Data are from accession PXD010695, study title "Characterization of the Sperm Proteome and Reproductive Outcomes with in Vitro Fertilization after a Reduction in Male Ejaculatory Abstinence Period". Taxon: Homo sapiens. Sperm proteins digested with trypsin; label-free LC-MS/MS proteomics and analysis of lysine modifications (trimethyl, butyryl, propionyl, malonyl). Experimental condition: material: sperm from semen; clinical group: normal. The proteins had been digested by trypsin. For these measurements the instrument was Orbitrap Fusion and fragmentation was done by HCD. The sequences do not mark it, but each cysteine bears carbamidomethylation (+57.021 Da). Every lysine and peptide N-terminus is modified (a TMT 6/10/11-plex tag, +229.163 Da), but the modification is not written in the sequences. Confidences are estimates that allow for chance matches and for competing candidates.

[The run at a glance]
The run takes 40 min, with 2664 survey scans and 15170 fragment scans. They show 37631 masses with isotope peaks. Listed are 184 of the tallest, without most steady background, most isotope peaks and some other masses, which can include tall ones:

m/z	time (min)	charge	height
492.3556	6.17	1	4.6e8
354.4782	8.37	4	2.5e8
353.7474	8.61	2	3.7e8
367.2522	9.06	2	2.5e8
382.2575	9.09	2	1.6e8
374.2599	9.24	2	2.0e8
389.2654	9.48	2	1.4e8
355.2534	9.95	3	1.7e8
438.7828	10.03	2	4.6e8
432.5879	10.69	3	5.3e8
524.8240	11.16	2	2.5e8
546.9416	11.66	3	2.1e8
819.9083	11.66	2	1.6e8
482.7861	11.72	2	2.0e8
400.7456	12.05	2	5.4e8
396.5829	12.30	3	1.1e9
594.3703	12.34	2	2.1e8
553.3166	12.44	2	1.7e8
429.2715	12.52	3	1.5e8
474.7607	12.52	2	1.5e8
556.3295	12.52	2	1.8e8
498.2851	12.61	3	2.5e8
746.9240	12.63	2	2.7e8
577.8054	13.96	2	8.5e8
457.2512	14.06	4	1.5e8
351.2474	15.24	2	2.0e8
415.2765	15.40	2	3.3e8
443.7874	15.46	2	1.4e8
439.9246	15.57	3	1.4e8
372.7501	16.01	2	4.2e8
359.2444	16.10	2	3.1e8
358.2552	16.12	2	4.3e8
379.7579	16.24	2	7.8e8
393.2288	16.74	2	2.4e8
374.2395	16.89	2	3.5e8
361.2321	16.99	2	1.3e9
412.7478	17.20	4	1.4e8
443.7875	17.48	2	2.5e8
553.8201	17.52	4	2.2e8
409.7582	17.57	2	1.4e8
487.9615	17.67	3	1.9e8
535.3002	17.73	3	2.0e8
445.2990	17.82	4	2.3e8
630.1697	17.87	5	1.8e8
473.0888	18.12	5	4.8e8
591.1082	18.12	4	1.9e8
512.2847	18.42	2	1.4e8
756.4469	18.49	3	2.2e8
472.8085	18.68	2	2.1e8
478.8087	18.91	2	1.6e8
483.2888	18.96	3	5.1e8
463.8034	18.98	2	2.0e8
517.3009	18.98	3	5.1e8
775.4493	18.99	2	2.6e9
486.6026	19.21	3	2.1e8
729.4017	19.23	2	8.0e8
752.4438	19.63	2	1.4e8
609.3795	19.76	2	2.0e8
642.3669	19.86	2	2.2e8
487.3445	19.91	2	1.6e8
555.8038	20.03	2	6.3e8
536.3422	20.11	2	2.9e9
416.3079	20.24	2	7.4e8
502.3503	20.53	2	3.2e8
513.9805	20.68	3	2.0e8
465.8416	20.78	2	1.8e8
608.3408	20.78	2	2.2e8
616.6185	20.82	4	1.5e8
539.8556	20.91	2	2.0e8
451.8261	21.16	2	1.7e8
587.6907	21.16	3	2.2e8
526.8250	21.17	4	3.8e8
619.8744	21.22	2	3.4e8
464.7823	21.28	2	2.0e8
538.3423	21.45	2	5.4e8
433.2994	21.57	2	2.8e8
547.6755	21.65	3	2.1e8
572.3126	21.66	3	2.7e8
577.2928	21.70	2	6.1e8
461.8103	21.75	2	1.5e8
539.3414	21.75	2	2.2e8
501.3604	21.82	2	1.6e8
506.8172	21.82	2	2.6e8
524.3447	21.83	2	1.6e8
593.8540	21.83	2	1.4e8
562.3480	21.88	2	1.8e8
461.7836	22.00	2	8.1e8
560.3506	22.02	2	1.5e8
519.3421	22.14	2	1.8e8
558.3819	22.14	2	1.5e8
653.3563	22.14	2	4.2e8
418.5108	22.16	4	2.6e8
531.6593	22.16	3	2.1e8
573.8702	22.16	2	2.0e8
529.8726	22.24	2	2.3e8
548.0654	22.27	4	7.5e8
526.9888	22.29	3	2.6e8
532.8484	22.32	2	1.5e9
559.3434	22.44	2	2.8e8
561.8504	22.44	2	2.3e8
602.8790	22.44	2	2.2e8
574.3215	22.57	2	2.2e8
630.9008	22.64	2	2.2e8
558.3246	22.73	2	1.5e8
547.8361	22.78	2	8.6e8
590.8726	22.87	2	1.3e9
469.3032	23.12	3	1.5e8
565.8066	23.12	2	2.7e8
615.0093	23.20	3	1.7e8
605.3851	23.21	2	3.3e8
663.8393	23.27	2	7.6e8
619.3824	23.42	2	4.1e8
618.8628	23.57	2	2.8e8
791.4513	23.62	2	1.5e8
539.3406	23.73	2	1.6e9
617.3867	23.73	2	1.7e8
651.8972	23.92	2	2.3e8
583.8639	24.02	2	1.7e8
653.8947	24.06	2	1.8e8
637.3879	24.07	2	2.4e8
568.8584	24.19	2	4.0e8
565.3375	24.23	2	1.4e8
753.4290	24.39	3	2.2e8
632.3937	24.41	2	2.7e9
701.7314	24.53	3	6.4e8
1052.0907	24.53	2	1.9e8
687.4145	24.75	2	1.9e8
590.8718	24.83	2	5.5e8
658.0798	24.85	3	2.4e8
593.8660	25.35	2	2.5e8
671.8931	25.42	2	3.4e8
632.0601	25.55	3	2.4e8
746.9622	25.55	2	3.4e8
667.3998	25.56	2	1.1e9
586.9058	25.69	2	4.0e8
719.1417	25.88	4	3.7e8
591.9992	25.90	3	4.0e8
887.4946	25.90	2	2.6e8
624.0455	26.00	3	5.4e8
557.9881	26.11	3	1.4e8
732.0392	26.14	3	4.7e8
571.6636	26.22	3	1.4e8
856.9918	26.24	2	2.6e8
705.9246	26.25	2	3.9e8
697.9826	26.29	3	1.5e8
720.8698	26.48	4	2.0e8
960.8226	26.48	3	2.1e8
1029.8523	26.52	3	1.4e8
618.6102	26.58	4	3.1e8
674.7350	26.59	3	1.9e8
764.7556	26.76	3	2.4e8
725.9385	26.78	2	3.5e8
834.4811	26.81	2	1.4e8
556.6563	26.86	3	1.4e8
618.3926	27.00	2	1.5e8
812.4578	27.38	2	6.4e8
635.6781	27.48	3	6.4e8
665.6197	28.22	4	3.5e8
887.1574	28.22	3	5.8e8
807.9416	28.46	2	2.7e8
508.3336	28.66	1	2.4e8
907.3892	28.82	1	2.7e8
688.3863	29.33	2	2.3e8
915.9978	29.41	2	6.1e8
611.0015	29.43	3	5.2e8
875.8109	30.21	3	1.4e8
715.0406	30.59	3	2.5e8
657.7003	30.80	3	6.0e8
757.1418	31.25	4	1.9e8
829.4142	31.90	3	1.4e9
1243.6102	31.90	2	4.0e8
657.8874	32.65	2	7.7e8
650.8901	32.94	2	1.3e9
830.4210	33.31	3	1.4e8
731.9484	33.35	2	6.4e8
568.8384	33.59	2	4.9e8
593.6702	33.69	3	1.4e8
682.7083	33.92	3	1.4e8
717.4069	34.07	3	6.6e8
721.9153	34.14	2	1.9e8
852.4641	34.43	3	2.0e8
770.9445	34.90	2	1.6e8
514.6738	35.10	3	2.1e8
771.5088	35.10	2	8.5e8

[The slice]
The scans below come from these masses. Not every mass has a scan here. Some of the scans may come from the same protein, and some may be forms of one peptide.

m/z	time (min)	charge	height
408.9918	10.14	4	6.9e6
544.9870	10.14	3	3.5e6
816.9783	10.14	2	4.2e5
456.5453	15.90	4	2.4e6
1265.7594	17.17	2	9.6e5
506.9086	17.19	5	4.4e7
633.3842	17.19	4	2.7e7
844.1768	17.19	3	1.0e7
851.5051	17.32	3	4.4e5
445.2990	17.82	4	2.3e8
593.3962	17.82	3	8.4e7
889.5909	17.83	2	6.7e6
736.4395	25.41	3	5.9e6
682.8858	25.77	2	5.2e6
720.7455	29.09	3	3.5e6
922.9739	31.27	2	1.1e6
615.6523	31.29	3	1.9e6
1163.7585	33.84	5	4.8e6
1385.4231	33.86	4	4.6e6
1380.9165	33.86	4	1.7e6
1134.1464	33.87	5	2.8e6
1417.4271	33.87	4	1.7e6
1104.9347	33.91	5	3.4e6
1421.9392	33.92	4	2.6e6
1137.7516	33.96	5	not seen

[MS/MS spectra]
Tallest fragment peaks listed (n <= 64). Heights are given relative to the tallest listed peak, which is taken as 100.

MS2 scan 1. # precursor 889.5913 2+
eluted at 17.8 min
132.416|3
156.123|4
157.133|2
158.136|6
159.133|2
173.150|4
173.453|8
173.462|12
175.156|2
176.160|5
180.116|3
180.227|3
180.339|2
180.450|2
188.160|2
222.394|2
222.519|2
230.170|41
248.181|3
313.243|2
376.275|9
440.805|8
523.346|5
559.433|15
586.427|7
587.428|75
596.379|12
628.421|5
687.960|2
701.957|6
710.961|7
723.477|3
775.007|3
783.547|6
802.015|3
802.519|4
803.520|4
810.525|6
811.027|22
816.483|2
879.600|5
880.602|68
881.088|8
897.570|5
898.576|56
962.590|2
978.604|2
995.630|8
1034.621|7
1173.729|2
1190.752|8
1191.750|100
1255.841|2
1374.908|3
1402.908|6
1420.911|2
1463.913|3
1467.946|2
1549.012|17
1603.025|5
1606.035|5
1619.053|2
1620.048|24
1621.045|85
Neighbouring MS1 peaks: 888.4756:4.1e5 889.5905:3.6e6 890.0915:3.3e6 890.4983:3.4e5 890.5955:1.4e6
Candidate: KPVDKFK [0.95]
Source protein: Lactotransferrin (LTF, P02788)
Peak annotations: cleaved tag 230.170 | y_1 376.275 | y_2 523.346 | a_1 559.433 | b_1 587.428 | y_6^2 596.379 | b_5^2 628.421 | b_6^2 701.957 | b_3 783.547 | internal PVDKF 816.483 | y_3 880.602 | b_4 898.576 | y_4-17 978.604 | y_4 995.630 | y_6 1191.750 | b_5 1255.841 | a_6 1374.908 | b_6 1402.908

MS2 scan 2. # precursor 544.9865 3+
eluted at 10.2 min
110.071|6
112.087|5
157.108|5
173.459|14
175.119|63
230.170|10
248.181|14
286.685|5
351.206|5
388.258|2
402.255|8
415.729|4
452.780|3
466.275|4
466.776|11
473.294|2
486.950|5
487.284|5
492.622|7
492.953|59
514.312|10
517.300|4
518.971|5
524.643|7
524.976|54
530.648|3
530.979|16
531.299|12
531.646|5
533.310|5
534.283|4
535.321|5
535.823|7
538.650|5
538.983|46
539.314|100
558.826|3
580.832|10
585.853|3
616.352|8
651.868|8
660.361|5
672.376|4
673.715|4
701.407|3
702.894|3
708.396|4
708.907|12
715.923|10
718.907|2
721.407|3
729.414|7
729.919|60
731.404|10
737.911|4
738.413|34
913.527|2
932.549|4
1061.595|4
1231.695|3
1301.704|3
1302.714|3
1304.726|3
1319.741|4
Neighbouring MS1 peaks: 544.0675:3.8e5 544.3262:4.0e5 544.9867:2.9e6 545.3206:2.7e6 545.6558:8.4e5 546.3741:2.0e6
Candidate: KSEEEVAARR [0.99]
Source protein: Lactotransferrin (LTF, P02788)
Peak annotations: immonium R-17 112.087 | y_1-18 157.108 | y_1 175.119 | cleaved tag 230.170 | y_5^2 286.685 | y_6^2 351.206 | y_3 402.255 | y_7^2 415.729 | b_4^2 466.776 | y_4 473.294 | b_5^2 531.299 | prec-18^3 538.983 | prec-17^3 539.314 | b_6^2 580.832 | b_7^2 616.352 | b_8^2 651.868 | y_6 701.407 | b_9-17^2 721.407 | b_9^2 729.919 | b_4 932.549 | b_5 1061.595 | b_7 1231.695

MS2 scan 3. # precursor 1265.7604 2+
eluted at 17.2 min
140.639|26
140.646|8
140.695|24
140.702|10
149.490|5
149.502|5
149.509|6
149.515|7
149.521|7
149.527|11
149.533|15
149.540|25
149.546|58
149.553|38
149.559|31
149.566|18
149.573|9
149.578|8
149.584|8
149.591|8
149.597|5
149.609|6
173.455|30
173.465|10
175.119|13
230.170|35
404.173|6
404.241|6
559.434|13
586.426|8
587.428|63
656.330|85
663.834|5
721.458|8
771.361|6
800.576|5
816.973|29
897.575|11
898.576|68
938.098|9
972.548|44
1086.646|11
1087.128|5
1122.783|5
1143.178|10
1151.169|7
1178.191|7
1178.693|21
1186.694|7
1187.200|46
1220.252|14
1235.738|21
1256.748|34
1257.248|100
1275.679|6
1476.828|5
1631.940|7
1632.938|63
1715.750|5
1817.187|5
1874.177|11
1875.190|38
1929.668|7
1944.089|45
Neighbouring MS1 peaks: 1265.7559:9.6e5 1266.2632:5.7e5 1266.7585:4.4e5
Relative to scan 1, the neutral mass is about 752.34 Da heavier. The peaks in common include scan 1's b_1 and b_4. Moved by the same mass, divided by the ion's charge: scan 1's y_2 to 1275.679 (y_8 here), y_3 to 1632.938 (y_9 here), y_6 to 1944.089 (y_12 here), y_6^2 to 972.548 (y_12^2 here).
Candidate: KPVDKFKDCHLAR [0.99]
Source protein: Lactotransferrin (LTF, P02788)
Peak annotations: y_1 175.119 | cleaved tag 230.170 | a_1 559.434 | b_1 587.428 | y_5 656.330 | y_6 771.361 | y_9^2 816.973 | b_4 898.576 | b_8^2 938.098 | y_12^2 972.548 | b_10^2 1086.646 | b_11^2 1143.178 | b_12^2 1178.693 | prec-18^2 1256.748 | prec-17^2 1257.248 | y_8 1275.679 | y_9 1632.938 | b_8 1875.190 | y_12 1944.089

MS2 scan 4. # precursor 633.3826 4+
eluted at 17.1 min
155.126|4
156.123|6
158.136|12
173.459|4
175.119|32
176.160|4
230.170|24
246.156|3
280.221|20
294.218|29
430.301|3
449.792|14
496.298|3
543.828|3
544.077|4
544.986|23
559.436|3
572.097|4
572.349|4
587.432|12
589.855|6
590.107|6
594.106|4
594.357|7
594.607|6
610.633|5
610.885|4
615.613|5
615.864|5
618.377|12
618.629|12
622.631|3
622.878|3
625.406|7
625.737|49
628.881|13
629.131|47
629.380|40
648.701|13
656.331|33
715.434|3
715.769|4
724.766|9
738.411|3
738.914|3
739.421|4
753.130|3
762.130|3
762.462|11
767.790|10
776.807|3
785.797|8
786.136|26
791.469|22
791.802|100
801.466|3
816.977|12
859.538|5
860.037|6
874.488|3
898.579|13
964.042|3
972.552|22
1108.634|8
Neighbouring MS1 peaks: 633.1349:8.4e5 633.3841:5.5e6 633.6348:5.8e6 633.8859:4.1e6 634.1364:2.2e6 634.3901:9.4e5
The same neutral mass as scan 3, in a different charge state and at about the same time. The peaks in common include scan 3's b_1, b_4, y_1, y_5, y_9^2 and y_12^2.
Candidate: KPVDKFKDCHLAR [0.99]
Source protein: Lactotransferrin (LTF, P02788)
Peak annotations: y_1 175.119 | cleaved tag 230.170 | y_2 246.156 | b_1^2 294.218 | b_4^2 449.792 | y_4 496.298 | y_9^3 544.986 | a_1 559.436 | b_1 587.432 | b_8^3 625.737 | prec-18^4 628.881 | prec-17^4 629.131 | prec-17^4 M+1 629.380 | y_12^3 648.701 | y_5 656.331 | b_10^3 724.766 | b_11^3 762.462 | b_12^3 786.136 | y_9^2 816.977 | y_10^2 874.488 | b_4 898.579 | y_12-17^2 964.042 | y_12^2 972.552

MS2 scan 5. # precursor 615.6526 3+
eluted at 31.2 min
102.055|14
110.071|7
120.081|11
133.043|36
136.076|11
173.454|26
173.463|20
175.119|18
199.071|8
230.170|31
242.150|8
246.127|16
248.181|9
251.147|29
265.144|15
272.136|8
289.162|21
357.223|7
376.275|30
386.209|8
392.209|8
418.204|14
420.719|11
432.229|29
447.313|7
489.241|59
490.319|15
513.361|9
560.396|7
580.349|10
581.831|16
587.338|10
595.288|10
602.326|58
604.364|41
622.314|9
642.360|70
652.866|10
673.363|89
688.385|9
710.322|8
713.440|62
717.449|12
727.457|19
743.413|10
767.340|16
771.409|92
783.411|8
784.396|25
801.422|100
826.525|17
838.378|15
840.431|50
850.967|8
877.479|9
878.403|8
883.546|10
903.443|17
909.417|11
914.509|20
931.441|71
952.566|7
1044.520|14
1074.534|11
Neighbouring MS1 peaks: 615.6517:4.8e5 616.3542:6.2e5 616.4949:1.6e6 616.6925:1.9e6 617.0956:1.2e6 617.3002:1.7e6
Candidate: DSPIQ[+0.9840]CIQAIAENR [0.99]
Source protein: Lactotransferrin (LTF, P02788)
Peak annotations: immonium E 102.055 | immonium C(cam) 133.043 | y_1 175.119 | cleaved tag 230.170 | internal IQ 242.150 | y_2-17 272.136 | y_2 289.162 | y_7-18^2 392.209 | y_3 418.204 | b_2 432.229 | y_4 489.241 | y_5 602.326 | b_4 642.360 | y_6 673.363 | a_5 743.413 | b_5 771.409 | y_7-18 783.411 | y_7-17 784.396 | y_7 801.422 | a_6 903.443 | y_8 914.509 | b_6 931.441 | b_7 1044.520 | y_9 1074.534

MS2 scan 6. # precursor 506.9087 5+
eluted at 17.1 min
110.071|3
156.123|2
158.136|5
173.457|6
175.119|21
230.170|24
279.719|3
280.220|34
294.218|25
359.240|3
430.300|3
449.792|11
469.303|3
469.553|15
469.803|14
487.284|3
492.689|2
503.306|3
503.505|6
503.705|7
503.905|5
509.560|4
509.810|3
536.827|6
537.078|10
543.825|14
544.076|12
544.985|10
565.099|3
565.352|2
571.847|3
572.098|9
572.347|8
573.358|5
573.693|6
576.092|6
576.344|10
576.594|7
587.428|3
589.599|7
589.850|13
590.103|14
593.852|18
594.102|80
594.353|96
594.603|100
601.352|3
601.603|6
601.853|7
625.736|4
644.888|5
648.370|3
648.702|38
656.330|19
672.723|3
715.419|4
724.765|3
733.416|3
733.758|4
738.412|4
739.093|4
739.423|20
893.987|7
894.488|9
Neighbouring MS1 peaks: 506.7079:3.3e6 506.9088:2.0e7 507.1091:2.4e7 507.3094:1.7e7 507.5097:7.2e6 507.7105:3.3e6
Same neutral mass as scan 3, in a different charge state and at about the same time. The peaks in common include scan 3's b_1, y_1 and y_5.
Candidate: KPVDKFKDCHLAR [0.90]
Source protein: Lactotransferrin (LTF, P02788)
Peak annotations: immonium H 110.071 | y_1 175.119 | cleaved tag 230.170 | b_1^2 294.218 | y_3 359.240 | b_4^2 449.792 | prec-18^5 503.306 | prec-17^5 503.505 | prec-17^5 M+1 503.705 | prec-17^5 M+2 503.905 | y_9^3 544.985 | b_1 587.428 | b_8^3 625.736 | y_12^3 648.702 | y_5 656.330 | b_10^3 724.765

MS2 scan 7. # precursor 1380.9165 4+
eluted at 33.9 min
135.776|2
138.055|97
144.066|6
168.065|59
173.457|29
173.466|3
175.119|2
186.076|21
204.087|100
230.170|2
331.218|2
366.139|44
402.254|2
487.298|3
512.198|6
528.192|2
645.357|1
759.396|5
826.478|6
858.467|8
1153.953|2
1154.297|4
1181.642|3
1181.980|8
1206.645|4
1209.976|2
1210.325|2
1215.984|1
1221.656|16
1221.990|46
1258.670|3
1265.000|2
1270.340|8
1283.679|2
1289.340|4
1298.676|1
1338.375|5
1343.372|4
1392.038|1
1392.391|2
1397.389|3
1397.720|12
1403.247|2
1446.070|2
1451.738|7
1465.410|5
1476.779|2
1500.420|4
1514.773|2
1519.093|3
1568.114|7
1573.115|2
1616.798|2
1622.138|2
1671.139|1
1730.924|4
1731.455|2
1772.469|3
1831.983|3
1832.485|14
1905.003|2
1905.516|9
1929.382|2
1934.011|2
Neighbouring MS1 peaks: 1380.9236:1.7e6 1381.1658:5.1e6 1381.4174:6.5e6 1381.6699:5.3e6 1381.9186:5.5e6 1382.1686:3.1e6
Candidate: TAGWNVPIGTLRPFLNWTGPPEPIEAAVAR, glycosylated (about 2061 Da of glycan, composition uncertain) [0.90]
Source protein: Lactotransferrin (LTF, P02788)
Peak annotations: HexNAc fragment 138.055 | HexNAc fragment 144.066 | HexNAc-2H2O 168.065 | y_1 175.119 | HexNAc-H2O 186.076 | HexNAc 204.087 | cleaved tag 230.170 | b_1 331.218 | HexHexNAc 366.139 | b_2 402.254 | y_5 487.298 | HexHexNAcFuc 512.198 | Hex2HexNAc 528.192 | b_4 645.357 | b_5 759.396 | y_8 826.478 | b_6 858.467 | Y0^3 1153.953 | Y0^3 M+1 1154.297 | y_12 1206.645 | Y1^3 1221.656 | Y1^3 M+1 1221.990 | Y1+Fuc^3 1270.340 | Y2^3 1289.340 | Y3^3 1343.372 | Y4^3 1397.389 | Y4^3 M+1 1397.720 | Y1^2 1831.983 | Y1^2 M+1 1832.485 | Y1+Fuc^2 1905.003 | Y1+Fuc^2 M+1 1905.516

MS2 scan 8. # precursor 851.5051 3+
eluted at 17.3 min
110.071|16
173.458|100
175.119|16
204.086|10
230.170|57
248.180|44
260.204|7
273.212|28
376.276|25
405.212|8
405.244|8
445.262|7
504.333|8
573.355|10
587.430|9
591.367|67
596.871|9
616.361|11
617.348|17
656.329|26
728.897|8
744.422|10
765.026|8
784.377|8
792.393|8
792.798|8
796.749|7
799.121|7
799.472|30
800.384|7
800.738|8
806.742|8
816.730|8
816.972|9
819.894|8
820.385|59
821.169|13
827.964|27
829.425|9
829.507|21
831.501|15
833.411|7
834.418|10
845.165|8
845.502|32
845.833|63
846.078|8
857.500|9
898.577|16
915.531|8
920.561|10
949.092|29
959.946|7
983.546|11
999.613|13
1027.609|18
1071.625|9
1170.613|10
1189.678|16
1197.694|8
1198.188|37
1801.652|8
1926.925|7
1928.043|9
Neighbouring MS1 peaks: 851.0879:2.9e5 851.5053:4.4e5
Candidate: KPVDKFKDCHLAR + a sodium ion in place of a proton (+21.982 Da) (site open) [0.30]
Source protein: Lactotransferrin (LTF, P02788), if the peptide is right
Peak annotations: immonium H 110.071 | y_1 175.119 | cleaved tag 230.170 | b_1 587.430 | y_5 656.329 | y_9^2 827.964 | prec-18^3 845.502 | prec-17^3 845.833 | b_4 898.577 | b_8^2 949.092 | y_12^2 983.546 | b_12^2 1189.678

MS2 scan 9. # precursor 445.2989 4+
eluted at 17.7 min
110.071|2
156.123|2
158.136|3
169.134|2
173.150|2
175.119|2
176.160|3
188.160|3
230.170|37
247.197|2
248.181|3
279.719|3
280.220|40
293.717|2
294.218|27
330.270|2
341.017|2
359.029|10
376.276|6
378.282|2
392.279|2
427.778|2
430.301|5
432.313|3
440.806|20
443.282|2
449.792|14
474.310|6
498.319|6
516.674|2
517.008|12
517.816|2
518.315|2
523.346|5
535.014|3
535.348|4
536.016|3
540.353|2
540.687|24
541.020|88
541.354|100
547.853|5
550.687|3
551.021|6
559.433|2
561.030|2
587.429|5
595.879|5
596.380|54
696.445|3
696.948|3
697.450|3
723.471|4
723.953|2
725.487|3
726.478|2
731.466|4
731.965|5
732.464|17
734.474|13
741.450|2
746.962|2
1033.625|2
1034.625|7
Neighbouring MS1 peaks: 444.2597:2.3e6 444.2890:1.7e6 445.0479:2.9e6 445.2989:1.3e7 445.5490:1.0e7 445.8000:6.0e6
Same neutral mass as scan 1, at another charge and at about the same time. Recurring here: scan 1's b_1, y_1, y_2 and y_6^2.
Candidate: KPVDKFK [0.99]
Source protein: Lactotransferrin (LTF, P02788)
Peak annotations: cleaved tag 230.170 | b_1^2 294.218 | y_1 376.276 | b_3^2 392.279 | y_3^2 440.806 | b_4^2 449.792 | y_4^2 498.319 | y_2 523.346 | y_5^2 547.853 | a_1 559.433 | b_1 587.429 | y_6^2 596.380

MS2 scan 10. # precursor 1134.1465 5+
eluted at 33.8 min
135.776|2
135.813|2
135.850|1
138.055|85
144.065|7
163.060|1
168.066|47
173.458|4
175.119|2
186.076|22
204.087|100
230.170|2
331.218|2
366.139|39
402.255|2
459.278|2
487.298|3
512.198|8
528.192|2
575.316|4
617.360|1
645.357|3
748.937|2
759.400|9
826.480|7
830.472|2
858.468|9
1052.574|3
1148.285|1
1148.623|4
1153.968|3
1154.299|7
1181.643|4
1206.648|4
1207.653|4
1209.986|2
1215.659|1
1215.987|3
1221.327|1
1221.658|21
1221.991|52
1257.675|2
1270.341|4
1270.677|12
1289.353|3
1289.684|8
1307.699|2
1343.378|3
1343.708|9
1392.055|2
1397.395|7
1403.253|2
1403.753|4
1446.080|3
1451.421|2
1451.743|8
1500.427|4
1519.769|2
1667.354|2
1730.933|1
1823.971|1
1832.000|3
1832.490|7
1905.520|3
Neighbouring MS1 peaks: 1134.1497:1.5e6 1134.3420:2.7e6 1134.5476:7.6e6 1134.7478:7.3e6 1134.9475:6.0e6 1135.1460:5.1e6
Candidate: TAGWNVPIGTLRPFLNWTGPPEPIEAAVAR carrying about 2206 Da of N-glycan of unsettled composition, taking the precursor as the M+1 isotope peak [0.90]
Source protein: Lactotransferrin (LTF, P02788)
Peak annotations: HexNAc fragment 138.055 | HexNAc fragment 144.065 | HexNAc-2H2O 168.066 | y_1 175.119 | HexNAc-H2O 186.076 | HexNAc 204.087 | cleaved tag 230.170 | b_1 331.218 | HexHexNAc 366.139 | b_2 402.255 | b_3 459.278 | y_5 487.298 | HexHexNAcFuc 512.198 | Hex2HexNAc 528.192 | y_11^2 575.316 | a_4 617.360 | b_4 645.357 | b_5 759.400 | y_8 826.480 | a_6 830.472 | b_6 858.468 | y_10 1052.574 | Y0^3 1153.968 | Y0^3 M+1 1154.299 | y_12 1206.648 | y_12 M+1 1207.653 | Y1^3 1221.658 | Y1^3 M+1 1221.991 | Y1+Fuc^3 1270.341 | Y1+Fuc^3 M+1 1270.677 | Y2^3 1289.353 | y_13-18 1289.684 | y_13 1307.699 | Y3^3 1343.378 | Y3^3 M+1 1343.708 | Y4^3 1397.395

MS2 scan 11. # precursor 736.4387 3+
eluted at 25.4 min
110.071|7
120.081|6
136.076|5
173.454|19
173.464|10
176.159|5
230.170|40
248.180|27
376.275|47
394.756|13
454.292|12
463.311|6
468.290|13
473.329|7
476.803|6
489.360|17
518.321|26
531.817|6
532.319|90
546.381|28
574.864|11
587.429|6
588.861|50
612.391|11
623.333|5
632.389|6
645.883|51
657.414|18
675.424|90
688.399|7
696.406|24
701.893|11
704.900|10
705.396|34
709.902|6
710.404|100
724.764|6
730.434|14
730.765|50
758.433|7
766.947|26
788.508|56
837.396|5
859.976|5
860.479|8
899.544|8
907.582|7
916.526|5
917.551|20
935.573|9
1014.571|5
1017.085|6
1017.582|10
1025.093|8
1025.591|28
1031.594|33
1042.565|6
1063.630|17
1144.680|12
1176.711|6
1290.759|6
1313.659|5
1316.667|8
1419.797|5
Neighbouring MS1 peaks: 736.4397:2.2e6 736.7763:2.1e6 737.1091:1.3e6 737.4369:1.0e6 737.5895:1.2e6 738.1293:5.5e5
Candidate: KGGSFQLNELQ[+0.9840]GLK [0.99]
Source protein: Lactotransferrin (LTF, P02788)
Peak annotations: immonium F 120.081 | cleaved tag 230.170 | y_1 376.275 | b_4^2 394.756 | b_5^2 468.290 | y_2 489.360 | b_6^2 532.319 | y_3 546.381 | b_1 587.429 | b_7^2 588.861 | b_8^2 645.883 | y_4-18 657.414 | y_4 675.424 | b_9-17^2 701.893 | b_9^2 710.404 | prec-18^3 730.434 | prec-17^3 730.765 | b_10-17^2 758.433 | b_10^2 766.947 | b_4 788.508 | b_12^2 859.976 | b_12^2 M+1 860.479 | y_6-18 899.544 | a_5 907.582 | b_13^2 916.526 | y_6 917.551 | b_5 935.573 | y_7-17 1014.571 | y_7 1031.594 | b_6 1063.630 | y_8 1144.680 | b_7 1176.711 | b_8 1290.759 | b_9 1419.797

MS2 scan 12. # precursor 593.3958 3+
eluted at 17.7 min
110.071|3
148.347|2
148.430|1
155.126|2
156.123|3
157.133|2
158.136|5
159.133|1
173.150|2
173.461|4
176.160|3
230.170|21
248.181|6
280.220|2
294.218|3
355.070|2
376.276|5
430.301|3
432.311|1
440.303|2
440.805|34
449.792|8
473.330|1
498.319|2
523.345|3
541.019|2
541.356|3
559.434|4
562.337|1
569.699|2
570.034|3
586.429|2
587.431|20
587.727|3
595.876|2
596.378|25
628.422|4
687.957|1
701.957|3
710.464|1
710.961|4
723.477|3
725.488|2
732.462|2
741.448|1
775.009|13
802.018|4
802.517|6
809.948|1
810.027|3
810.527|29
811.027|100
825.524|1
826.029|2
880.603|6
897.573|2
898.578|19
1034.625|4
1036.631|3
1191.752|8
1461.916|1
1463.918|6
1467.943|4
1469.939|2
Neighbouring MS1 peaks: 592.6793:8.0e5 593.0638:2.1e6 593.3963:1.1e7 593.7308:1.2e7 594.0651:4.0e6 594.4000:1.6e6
The same neutral mass as scan 9, at another charge and at about the same time. The peaks in common include that scan's b_1, b_1^2, b_4^2, y_1, y_2, y_3^2, y_4^2 and y_6^2.
Candidate: KPVDKFK [0.99]
Source protein: Lactotransferrin (LTF, P02788)
Peak annotations: cleaved tag 230.170 | b_1^2 294.218 | y_1 376.276 | y_3^2 440.805 | b_4^2 449.792 | y_4^2 498.319 | y_2 523.345 | a_1 559.434 | b_1 587.431 | y_6^2 596.378 | b_5^2 628.422 | b_6^2 701.957 | y_3 880.603 | b_4 898.578 | y_6 1191.752

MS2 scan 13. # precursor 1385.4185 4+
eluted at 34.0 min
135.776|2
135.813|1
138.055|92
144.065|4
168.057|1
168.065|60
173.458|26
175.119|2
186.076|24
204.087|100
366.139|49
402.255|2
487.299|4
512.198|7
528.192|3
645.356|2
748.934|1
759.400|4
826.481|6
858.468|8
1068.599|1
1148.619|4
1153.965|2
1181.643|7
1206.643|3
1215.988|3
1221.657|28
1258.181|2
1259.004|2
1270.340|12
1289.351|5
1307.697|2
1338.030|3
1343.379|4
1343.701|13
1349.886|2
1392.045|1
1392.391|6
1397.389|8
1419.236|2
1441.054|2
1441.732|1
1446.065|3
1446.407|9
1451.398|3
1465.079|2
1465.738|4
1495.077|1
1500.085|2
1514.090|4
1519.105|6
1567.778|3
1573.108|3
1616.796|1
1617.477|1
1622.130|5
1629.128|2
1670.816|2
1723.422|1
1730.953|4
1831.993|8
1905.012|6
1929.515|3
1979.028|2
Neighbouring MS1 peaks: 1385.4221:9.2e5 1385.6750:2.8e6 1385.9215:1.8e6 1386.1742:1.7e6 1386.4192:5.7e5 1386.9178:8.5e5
Candidate: TAGWNVPIGTLRPFLNWTGPPEPIEAAVAR carrying about 2077 Da of N-glycan of unsettled composition, taking the precursor as the M+2 isotope peak [0.90]
Source protein: Lactotransferrin (LTF, P02788)
Peak annotations: HexNAc fragment 138.055 | HexNAc fragment 144.065 | HexNAc-2H2O 168.065 | y_1 175.119 | HexNAc-H2O 186.076 | HexNAc 204.087 | HexHexNAc 366.139 | b_2 402.255 | y_5 487.299 | HexHexNAcFuc 512.198 | Hex2HexNAc 528.192 | b_4 645.356 | b_5 759.400 | y_8 826.481 | b_6 858.468 | b_8 1068.599 | Y0^3 1153.965 | y_12 1206.643 | Y1^3 1221.657 | Y1+Fuc^3 1270.340 | Y2^3 1289.351 | y_13 1307.697 | Y2+Fuc^3 1338.030 | Y3^3 1343.379 | Y4^3 1397.389 | Y5^3 1451.398 | Y1^2 1831.993 | Y1+Fuc^2 1905.012

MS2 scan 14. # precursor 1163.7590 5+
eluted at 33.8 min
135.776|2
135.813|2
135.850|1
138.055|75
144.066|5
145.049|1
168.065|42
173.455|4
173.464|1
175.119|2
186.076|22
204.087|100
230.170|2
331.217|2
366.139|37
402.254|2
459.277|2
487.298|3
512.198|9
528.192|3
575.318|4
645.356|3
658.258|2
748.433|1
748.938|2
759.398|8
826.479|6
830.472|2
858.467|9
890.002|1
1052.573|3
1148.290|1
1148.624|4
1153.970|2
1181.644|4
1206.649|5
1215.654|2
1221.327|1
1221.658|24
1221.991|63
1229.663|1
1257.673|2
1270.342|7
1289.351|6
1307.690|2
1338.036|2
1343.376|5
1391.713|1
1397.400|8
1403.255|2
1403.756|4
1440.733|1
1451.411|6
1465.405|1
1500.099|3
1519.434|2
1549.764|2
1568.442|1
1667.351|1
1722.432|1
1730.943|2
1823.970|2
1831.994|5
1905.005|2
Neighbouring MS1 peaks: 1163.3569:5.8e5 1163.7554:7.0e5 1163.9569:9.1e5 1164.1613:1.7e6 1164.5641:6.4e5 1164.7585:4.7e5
Candidate: TAGWNVPIGTLRPFLNWTGPPEPIEAAVAR with an N-glycan of about 2353 Da, composition not settled, taking the precursor as the M+2 isotope peak [0.90]
Source protein: Lactotransferrin (LTF, P02788)
Peak annotations: HexNAc fragment 138.055 | HexNAc fragment 144.066 | HexNAc-2H2O 168.065 | y_1 175.119 | HexNAc-H2O 186.076 | HexNAc 204.087 | cleaved tag 230.170 | b_1 331.217 | HexHexNAc 366.139 | b_2 402.254 | b_3 459.277 | y_5 487.298 | Hex2HexNAc 528.192 | y_11^2 575.318 | b_4 645.356 | b_12^2 748.433 | b_12^2 M+1 748.938 | b_5 759.398 | y_8 826.479 | a_6 830.472 | b_6 858.467 | y_10 1052.573 | Y0^3 1153.970 | y_12 1206.649 | Y1^3 1221.658 | Y1^3 M+1 1221.991 | Y2^3 1289.351 | y_13 1307.690 | Y3^3 1343.376 | Y5^3 1451.411 | Y1^2 1831.994

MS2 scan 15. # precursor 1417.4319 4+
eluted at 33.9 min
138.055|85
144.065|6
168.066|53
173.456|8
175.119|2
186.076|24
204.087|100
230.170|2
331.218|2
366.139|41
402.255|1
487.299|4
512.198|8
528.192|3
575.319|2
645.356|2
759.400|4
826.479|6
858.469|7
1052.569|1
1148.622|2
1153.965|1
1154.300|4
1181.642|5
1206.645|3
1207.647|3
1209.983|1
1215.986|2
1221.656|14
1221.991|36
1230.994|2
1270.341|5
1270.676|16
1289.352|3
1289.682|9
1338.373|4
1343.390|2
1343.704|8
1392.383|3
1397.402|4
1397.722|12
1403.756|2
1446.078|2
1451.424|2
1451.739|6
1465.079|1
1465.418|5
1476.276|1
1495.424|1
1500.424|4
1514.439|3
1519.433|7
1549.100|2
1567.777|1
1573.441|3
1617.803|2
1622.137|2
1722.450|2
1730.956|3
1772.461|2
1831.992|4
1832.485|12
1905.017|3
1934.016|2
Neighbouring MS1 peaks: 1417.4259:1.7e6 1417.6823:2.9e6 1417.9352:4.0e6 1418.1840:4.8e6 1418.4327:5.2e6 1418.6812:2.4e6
Candidate: TAGWNVPIGTLRPFLNWTGPPEPIEAAVAR with an N-glycan of about 2206 Da, composition not settled, taking the precursor as the M+1 isotope peak [0.90]
Source protein: Lactotransferrin (LTF, P02788)
Peak annotations: HexNAc fragment 138.055 | HexNAc fragment 144.065 | HexNAc-2H2O 168.066 | y_1 175.119 | HexNAc-H2O 186.076 | HexNAc 204.087 | cleaved tag 230.170 | b_1 331.218 | HexHexNAc 366.139 | b_2 402.255 | y_5 487.299 | HexHexNAcFuc 512.198 | Hex2HexNAc 528.192 | y_11^2 575.319 | b_4 645.356 | b_5 759.400 | y_8 826.479 | b_6 858.469 | y_10 1052.569 | Y0^3 1153.965 | Y0^3 M+1 1154.300 | y_12 1206.645 | y_12 M+1 1207.647 | Y1^3 1221.656 | Y1^3 M+1 1221.991 | Y1+Fuc^3 1270.341 | Y1+Fuc^3 M+1 1270.676 | Y2^3 1289.352 | y_13-18 1289.682 | Y1^2 1831.992 | Y1^2 M+1 1832.485 | Y1+Fuc^2 1905.017

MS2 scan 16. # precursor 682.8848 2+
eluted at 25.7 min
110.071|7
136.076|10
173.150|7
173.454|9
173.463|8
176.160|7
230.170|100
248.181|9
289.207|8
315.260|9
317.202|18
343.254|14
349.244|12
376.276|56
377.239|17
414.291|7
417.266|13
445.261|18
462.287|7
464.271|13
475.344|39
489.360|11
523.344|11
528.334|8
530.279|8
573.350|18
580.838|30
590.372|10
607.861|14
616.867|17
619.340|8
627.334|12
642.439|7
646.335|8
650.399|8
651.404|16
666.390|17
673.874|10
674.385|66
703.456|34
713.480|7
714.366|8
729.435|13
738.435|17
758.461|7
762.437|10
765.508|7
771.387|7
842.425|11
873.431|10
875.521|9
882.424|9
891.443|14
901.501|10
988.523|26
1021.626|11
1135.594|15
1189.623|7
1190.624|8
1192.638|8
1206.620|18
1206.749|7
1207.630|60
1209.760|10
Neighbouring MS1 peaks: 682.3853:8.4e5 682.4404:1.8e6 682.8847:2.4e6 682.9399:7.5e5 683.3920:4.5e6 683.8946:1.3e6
Candidate: FSYSGAFK [0.99]
Source protein: Lactotransferrin (LTF, P02788)
Peak annotations: immonium Y 136.076 | cleaved tag 230.170 | a_1 349.244 | y_1 376.276 | b_1 377.239 | b_2 464.271 | y_2 523.344 | b_3 627.334 | y_4 651.404 | prec-18^2 673.874 | b_4 714.366 | y_5 738.435 | b_5 771.387 | b_6 842.425 | y_6 901.501 | y_7 988.523

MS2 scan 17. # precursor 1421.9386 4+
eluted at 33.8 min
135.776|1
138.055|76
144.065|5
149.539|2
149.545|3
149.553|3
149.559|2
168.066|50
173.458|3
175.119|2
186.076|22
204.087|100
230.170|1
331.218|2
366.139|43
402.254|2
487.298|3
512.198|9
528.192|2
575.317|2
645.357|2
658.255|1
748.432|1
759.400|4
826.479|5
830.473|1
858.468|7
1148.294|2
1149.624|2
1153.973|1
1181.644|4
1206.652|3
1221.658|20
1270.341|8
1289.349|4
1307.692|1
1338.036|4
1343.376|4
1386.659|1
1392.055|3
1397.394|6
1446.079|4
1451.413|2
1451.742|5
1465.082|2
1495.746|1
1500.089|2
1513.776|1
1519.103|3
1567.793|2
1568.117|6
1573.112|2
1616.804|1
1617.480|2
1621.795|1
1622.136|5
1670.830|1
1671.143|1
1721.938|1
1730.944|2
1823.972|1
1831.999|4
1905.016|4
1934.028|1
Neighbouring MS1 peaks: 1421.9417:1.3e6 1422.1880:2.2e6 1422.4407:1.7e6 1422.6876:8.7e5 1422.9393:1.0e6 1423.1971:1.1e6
Candidate: TAGWNVPIGTLRPFLNWTGPPEPIEAAVAR, glycosylated (about 2223 Da of glycan, composition uncertain), taking the precursor as the M+2 isotope peak [0.90]
Source protein: Lactotransferrin (LTF, P02788)
Peak annotations: HexNAc fragment 138.055 | HexNAc fragment 144.065 | HexNAc-2H2O 168.066 | y_1 175.119 | HexNAc-H2O 186.076 | HexNAc 204.087 | cleaved tag 230.170 | b_1 331.218 | HexHexNAc 366.139 | b_2 402.254 | y_5 487.298 | HexHexNAcFuc 512.198 | Hex2HexNAc 528.192 | y_11^2 575.317 | b_4 645.357 | b_12^2 748.432 | b_5 759.400 | y_8 826.479 | a_6 830.473 | b_6 858.468 | y_11 1149.624 | Y0^3 1153.973 | y_12 1206.652 | Y1^3 1221.658 | Y1+Fuc^3 1270.341 | Y2^3 1289.349 | y_13 1307.692 | Y2+Fuc^3 1338.036 | Y3^3 1343.376 | Y4^3 1397.394 | Y5^3 1451.413 | Y5^3 M+1 1451.742 | Y1+Fuc^2 1905.016

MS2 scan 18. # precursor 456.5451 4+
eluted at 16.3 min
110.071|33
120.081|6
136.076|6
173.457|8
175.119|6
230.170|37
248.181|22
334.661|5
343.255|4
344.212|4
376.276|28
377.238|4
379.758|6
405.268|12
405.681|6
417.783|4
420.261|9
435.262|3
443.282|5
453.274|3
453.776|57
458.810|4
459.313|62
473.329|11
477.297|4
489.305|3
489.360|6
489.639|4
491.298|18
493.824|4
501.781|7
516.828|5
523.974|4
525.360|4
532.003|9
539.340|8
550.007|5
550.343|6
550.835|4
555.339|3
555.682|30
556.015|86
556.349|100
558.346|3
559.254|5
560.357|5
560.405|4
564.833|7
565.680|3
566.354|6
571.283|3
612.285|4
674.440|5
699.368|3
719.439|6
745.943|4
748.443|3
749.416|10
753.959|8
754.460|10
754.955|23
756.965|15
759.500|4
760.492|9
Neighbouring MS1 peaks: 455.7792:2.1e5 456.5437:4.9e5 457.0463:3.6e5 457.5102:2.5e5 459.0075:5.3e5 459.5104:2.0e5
Candidate: FGKDKSPK [0.99]
Source protein: Lactotransferrin (LTF, P02788)
Peak annotations: immonium F 120.081 | cleaved tag 230.170 | y_1 376.276 | b_1 377.238 | b_4^2 453.776 | y_4^2 459.313 | y_2 473.329 | y_5^2 516.828 | y_3 560.357

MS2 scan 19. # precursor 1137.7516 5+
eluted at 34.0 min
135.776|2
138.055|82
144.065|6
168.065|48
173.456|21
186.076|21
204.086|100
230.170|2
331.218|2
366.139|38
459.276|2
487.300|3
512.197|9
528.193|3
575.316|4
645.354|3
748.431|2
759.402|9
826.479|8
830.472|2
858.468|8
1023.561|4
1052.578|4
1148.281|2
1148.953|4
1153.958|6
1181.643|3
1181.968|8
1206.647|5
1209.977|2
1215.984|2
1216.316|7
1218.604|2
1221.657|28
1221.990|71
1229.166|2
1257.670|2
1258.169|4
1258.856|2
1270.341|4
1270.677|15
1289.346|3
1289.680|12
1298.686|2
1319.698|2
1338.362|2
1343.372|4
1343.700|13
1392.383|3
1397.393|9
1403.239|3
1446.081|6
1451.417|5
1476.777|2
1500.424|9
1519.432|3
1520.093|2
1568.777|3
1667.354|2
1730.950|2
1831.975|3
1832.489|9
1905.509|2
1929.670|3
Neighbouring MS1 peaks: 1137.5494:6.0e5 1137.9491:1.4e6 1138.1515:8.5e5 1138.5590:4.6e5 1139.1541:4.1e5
Candidate: TAGWNVPIGTLRPFLNWTGPPEPIEAAVAR with an N-glycan of about 2223 Da, composition not settled, taking the precursor as the M+2 isotope peak [0.90]
Source protein: Lactotransferrin (LTF, P02788)
Peak annotations: HexNAc fragment 138.055 | HexNAc fragment 144.065 | HexNAc-2H2O 168.065 | HexNAc-H2O 186.076 | HexNAc 204.086 | cleaved tag 230.170 | b_1 331.218 | HexHexNAc 366.139 | b_3 459.276 | y_5 487.300 | HexHexNAcFuc 512.197 | Hex2HexNAc 528.193 | y_11^2 575.316 | b_4 645.354 | b_12^2 748.431 | b_5 759.402 | y_8 826.479 | a_6 830.472 | b_6 858.468 | y_10 1052.578 | Y0^3 1153.958 | y_12 1206.647 | Y1^3 1221.657 | Y1^3 M+1 1221.990 | Y1+Fuc^3 1270.341 | Y1+Fuc^3 M+1 1270.677 | Y2^3 1289.346 | y_13-18 1289.680 | Y3^3 1343.372 | Y3^3 M+1 1343.700 | Y4^3 1397.393 | Y1^2 1831.975 | Y1^2 M+1 1832.489

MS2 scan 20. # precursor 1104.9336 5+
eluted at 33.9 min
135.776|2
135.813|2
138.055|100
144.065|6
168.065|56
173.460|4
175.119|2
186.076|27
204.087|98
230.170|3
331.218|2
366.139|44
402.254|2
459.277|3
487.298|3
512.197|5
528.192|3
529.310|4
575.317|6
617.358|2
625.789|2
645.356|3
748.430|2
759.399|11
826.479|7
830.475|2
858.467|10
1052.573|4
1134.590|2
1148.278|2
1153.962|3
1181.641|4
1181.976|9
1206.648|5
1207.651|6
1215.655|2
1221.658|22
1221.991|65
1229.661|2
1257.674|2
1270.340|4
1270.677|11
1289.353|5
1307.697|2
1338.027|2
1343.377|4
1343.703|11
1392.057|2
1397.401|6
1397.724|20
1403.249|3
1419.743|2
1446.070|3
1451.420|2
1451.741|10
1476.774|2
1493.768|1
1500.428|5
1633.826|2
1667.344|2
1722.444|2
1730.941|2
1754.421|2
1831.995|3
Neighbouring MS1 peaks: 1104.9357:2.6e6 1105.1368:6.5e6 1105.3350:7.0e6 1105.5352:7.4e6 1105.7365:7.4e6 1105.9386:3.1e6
Candidate: TAGWNVPIGTLRPFLNWTGPPEPIEAAVAR plus an N-glycan near 2061 Da; its composition is open [0.90]
Source protein: Lactotransferrin (LTF, P02788)
Peak annotations: HexNAc fragment 138.055 | HexNAc fragment 144.065 | HexNAc-2H2O 168.065 | y_1 175.119 | HexNAc-H2O 186.076 | HexNAc 204.087 | cleaved tag 230.170 | b_1 331.218 | HexHexNAc 366.139 | b_2 402.254 | b_3 459.277 | y_5 487.298 | HexHexNAcFuc 512.197 | Hex2HexNAc 528.192 | y_11^2 575.317 | a_4 617.358 | b_4 645.356 | b_12^2 748.430 | b_5 759.399 | y_8 826.479 | a_6 830.475 | b_6 858.467 | y_10 1052.573 | Y0^3 1153.962 | y_12 1206.648 | y_12 M+1 1207.651 | Y1^3 1221.658 | Y1^3 M+1 1221.991 | Y1+Fuc^3 1270.340 | Y1+Fuc^3 M+1 1270.677 | Y2^3 1289.353 | y_13 1307.697 | Y2+Fuc^3 1338.027 | Y3^3 1343.377 | Y3^3 M+1 1343.703 | y_14 1493.768 | Y1^2 1831.995

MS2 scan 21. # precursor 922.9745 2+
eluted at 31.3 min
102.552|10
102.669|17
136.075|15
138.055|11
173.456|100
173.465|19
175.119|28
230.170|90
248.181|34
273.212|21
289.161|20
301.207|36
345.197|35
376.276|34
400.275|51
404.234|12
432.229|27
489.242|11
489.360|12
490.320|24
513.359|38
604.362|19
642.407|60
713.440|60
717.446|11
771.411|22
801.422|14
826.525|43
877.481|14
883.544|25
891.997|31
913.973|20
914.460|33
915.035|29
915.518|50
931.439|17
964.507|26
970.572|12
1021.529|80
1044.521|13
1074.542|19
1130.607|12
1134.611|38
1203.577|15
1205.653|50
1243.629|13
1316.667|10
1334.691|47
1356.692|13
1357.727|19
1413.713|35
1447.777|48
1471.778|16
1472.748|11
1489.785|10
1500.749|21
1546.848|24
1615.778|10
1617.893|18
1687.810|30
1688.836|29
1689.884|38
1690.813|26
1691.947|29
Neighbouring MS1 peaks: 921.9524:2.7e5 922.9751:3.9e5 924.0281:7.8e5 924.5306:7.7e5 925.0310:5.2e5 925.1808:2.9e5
Same neutral mass as scan 5, at another charge and at about the same time. The peaks in common include that scan's b_5, b_6, b_7, y_1, y_2, y_4, y_7 and y_9.
Candidate: DSPIQ[+0.9840]CIQAIAENR [0.99]
Source protein: Lactotransferrin (LTF, P02788)
Peak annotations: y_1 175.119 | cleaved tag 230.170 | y_2 289.161 | b_1 345.197 | a_2 404.234 | b_2 432.229 | y_4 489.242 | b_5 771.411 | y_7 801.422 | prec-18^2 913.973 | prec-17^2 914.460 | b_6 931.439 | b_7 1044.521 | y_9 1074.542 | y_10 1203.577 | b_9 1243.629 | y_11 1316.667 | b_10 1356.692 | y_12 1413.713 | y_13 1500.749

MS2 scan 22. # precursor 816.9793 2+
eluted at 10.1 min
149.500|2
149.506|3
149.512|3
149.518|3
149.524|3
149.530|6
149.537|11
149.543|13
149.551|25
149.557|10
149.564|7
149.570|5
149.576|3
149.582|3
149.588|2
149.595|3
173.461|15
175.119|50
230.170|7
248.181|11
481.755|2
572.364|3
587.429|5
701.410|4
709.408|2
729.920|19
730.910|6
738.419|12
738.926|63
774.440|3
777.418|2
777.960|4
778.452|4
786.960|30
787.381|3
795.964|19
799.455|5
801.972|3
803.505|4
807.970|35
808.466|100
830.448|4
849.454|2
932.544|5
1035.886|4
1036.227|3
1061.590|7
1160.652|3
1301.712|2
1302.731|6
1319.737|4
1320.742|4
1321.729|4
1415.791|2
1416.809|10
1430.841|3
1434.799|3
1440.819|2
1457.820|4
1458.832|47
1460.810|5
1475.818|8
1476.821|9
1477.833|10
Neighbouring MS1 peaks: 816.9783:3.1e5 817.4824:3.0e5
The same neutral mass as scan 2, at another charge and at about the same time. Recurring here: scan 2's b_4, b_5, b_9^2, y_1 and y_6.
Candidate: KSEEEVAARR [0.99]
Source protein: Lactotransferrin (LTF, P02788)
Peak annotations: y_1 175.119 | cleaved tag 230.170 | y_5 572.364 | b_1 587.429 | y_6 701.410 | b_9^2 729.920 | b_3 803.505 | prec-18^2 807.970 | prec-17^2 808.466 | y_7 830.448 | b_4 932.544 | b_5 1061.590 | b_6 1160.652 | b_8 1302.731 | a_9 1430.841 | b_9-18 1440.819 | b_9 1458.832

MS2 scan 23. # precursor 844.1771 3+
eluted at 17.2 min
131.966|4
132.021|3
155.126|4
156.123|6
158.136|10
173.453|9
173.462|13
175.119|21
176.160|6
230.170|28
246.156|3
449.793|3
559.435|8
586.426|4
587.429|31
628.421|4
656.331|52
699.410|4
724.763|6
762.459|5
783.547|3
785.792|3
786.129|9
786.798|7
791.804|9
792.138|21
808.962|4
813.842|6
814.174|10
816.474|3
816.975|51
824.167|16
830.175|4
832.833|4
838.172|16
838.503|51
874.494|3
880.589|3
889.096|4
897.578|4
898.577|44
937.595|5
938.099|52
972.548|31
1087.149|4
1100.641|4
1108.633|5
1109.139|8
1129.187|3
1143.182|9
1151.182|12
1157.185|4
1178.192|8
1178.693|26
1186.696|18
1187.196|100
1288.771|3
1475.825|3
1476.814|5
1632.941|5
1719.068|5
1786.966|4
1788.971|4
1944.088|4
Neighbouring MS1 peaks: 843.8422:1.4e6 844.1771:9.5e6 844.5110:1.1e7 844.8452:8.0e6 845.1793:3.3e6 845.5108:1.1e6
The same neutral mass as scan 6, in a different charge state and at about the same time. The peaks in common include that scan's b_1, b_4^2, y_1 and y_5.
Candidate: KPVDKFKDCHLAR [0.99]
Source protein: Lactotransferrin (LTF, P02788)
Peak annotations: y_1 175.119 | cleaved tag 230.170 | y_2 246.156 | b_4^2 449.793 | a_1 559.435 | b_1 587.429 | b_5^2 628.421 | y_5 656.331 | b_3 783.547 | y_9^2 816.975 | prec-18^3 838.172 | prec-17^3 838.503 | y_10^2 874.494 | b_7^2 880.589 | b_4 898.577 | b_8^2 938.099 | y_12^2 972.548 | b_11^2 1143.182 | b_12^2 1178.693 | y_9 1632.941 | y_12 1944.088

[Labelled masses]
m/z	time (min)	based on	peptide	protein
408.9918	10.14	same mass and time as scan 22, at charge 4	KSEEEVAARR	LTF
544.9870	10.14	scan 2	KSEEEVAARR	LTF
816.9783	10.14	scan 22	KSEEEVAARR	LTF
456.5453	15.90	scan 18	FGKDKSPK	LTF
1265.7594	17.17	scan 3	KPVDKFKDCHLAR	LTF
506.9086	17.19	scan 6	KPVDKFKDCHLAR	LTF
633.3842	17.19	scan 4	KPVDKFKDCHLAR	LTF
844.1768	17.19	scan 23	KPVDKFKDCHLAR	LTF
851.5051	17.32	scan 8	KPVDKFKDCHLAR plus a sodium ion in place of a proton (+21.982 Da), site not determined (only a guess)	LTF, if the peptide is right
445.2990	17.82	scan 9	KPVDKFK	LTF
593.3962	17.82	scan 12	KPVDKFK	LTF
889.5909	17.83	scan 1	KPVDKFK	LTF
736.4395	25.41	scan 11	KGGSFQLNELQ[+0.9840]GLK	LTF
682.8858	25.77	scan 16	FSYSGAFK	LTF
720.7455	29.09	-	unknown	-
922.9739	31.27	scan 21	DSPIQ[+0.9840]CIQAIAENR	LTF
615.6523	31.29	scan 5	DSPIQ[+0.9840]CIQAIAENR	LTF
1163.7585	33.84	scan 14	TAGWNVPIGTLRPFLNWTGPPEPIEAAVAR plus an N-glycan near 2353 Da; its composition is open, taking the precursor as the M+2 isotope peak	LTF
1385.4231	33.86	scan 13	TAGWNVPIGTLRPFLNWTGPPEPIEAAVAR carrying about 2077 Da of N-glycan of unsettled composition, taking the precursor as the M+2 isotope peak	LTF
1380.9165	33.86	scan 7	TAGWNVPIGTLRPFLNWTGPPEPIEAAVAR carrying about 2061 Da of N-glycan of unsettled composition	LTF
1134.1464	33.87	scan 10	TAGWNVPIGTLRPFLNWTGPPEPIEAAVAR carrying about 2206 Da of N-glycan of unsettled composition, taking the precursor as the M+1 isotope peak	LTF
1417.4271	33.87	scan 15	TAGWNVPIGTLRPFLNWTGPPEPIEAAVAR carrying about 2206 Da of N-glycan of unsettled composition, taking the precursor as the M+1 isotope peak	LTF
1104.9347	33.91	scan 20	TAGWNVPIGTLRPFLNWTGPPEPIEAAVAR, glycosylated (about 2061 Da of glycan, composition uncertain)	LTF
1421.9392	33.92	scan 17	TAGWNVPIGTLRPFLNWTGPPEPIEAAVAR with an N-glycan of about 2223 Da, composition not settled, taking the precursor as the M+2 isotope peak	LTF
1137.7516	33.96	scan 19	TAGWNVPIGTLRPFLNWTGPPEPIEAAVAR carrying about 2223 Da of N-glycan of unsettled composition, taking the precursor as the M+2 isotope peak	LTF

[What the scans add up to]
- Scans 1, 2, 3, 4, 5, 6, 7, 9, 10, 11, 12, 13, 14, 15, 16, 17, 18, 19, 20, 21, 22 and 23: 8 peptides of Lactotransferrin (LTF, P02788). These scans cover residues 59-72, 119-132, 141-170, 209-216, 256-268, 297-304 and 352-361 of its 710 residues. Scan 8 may belong here too.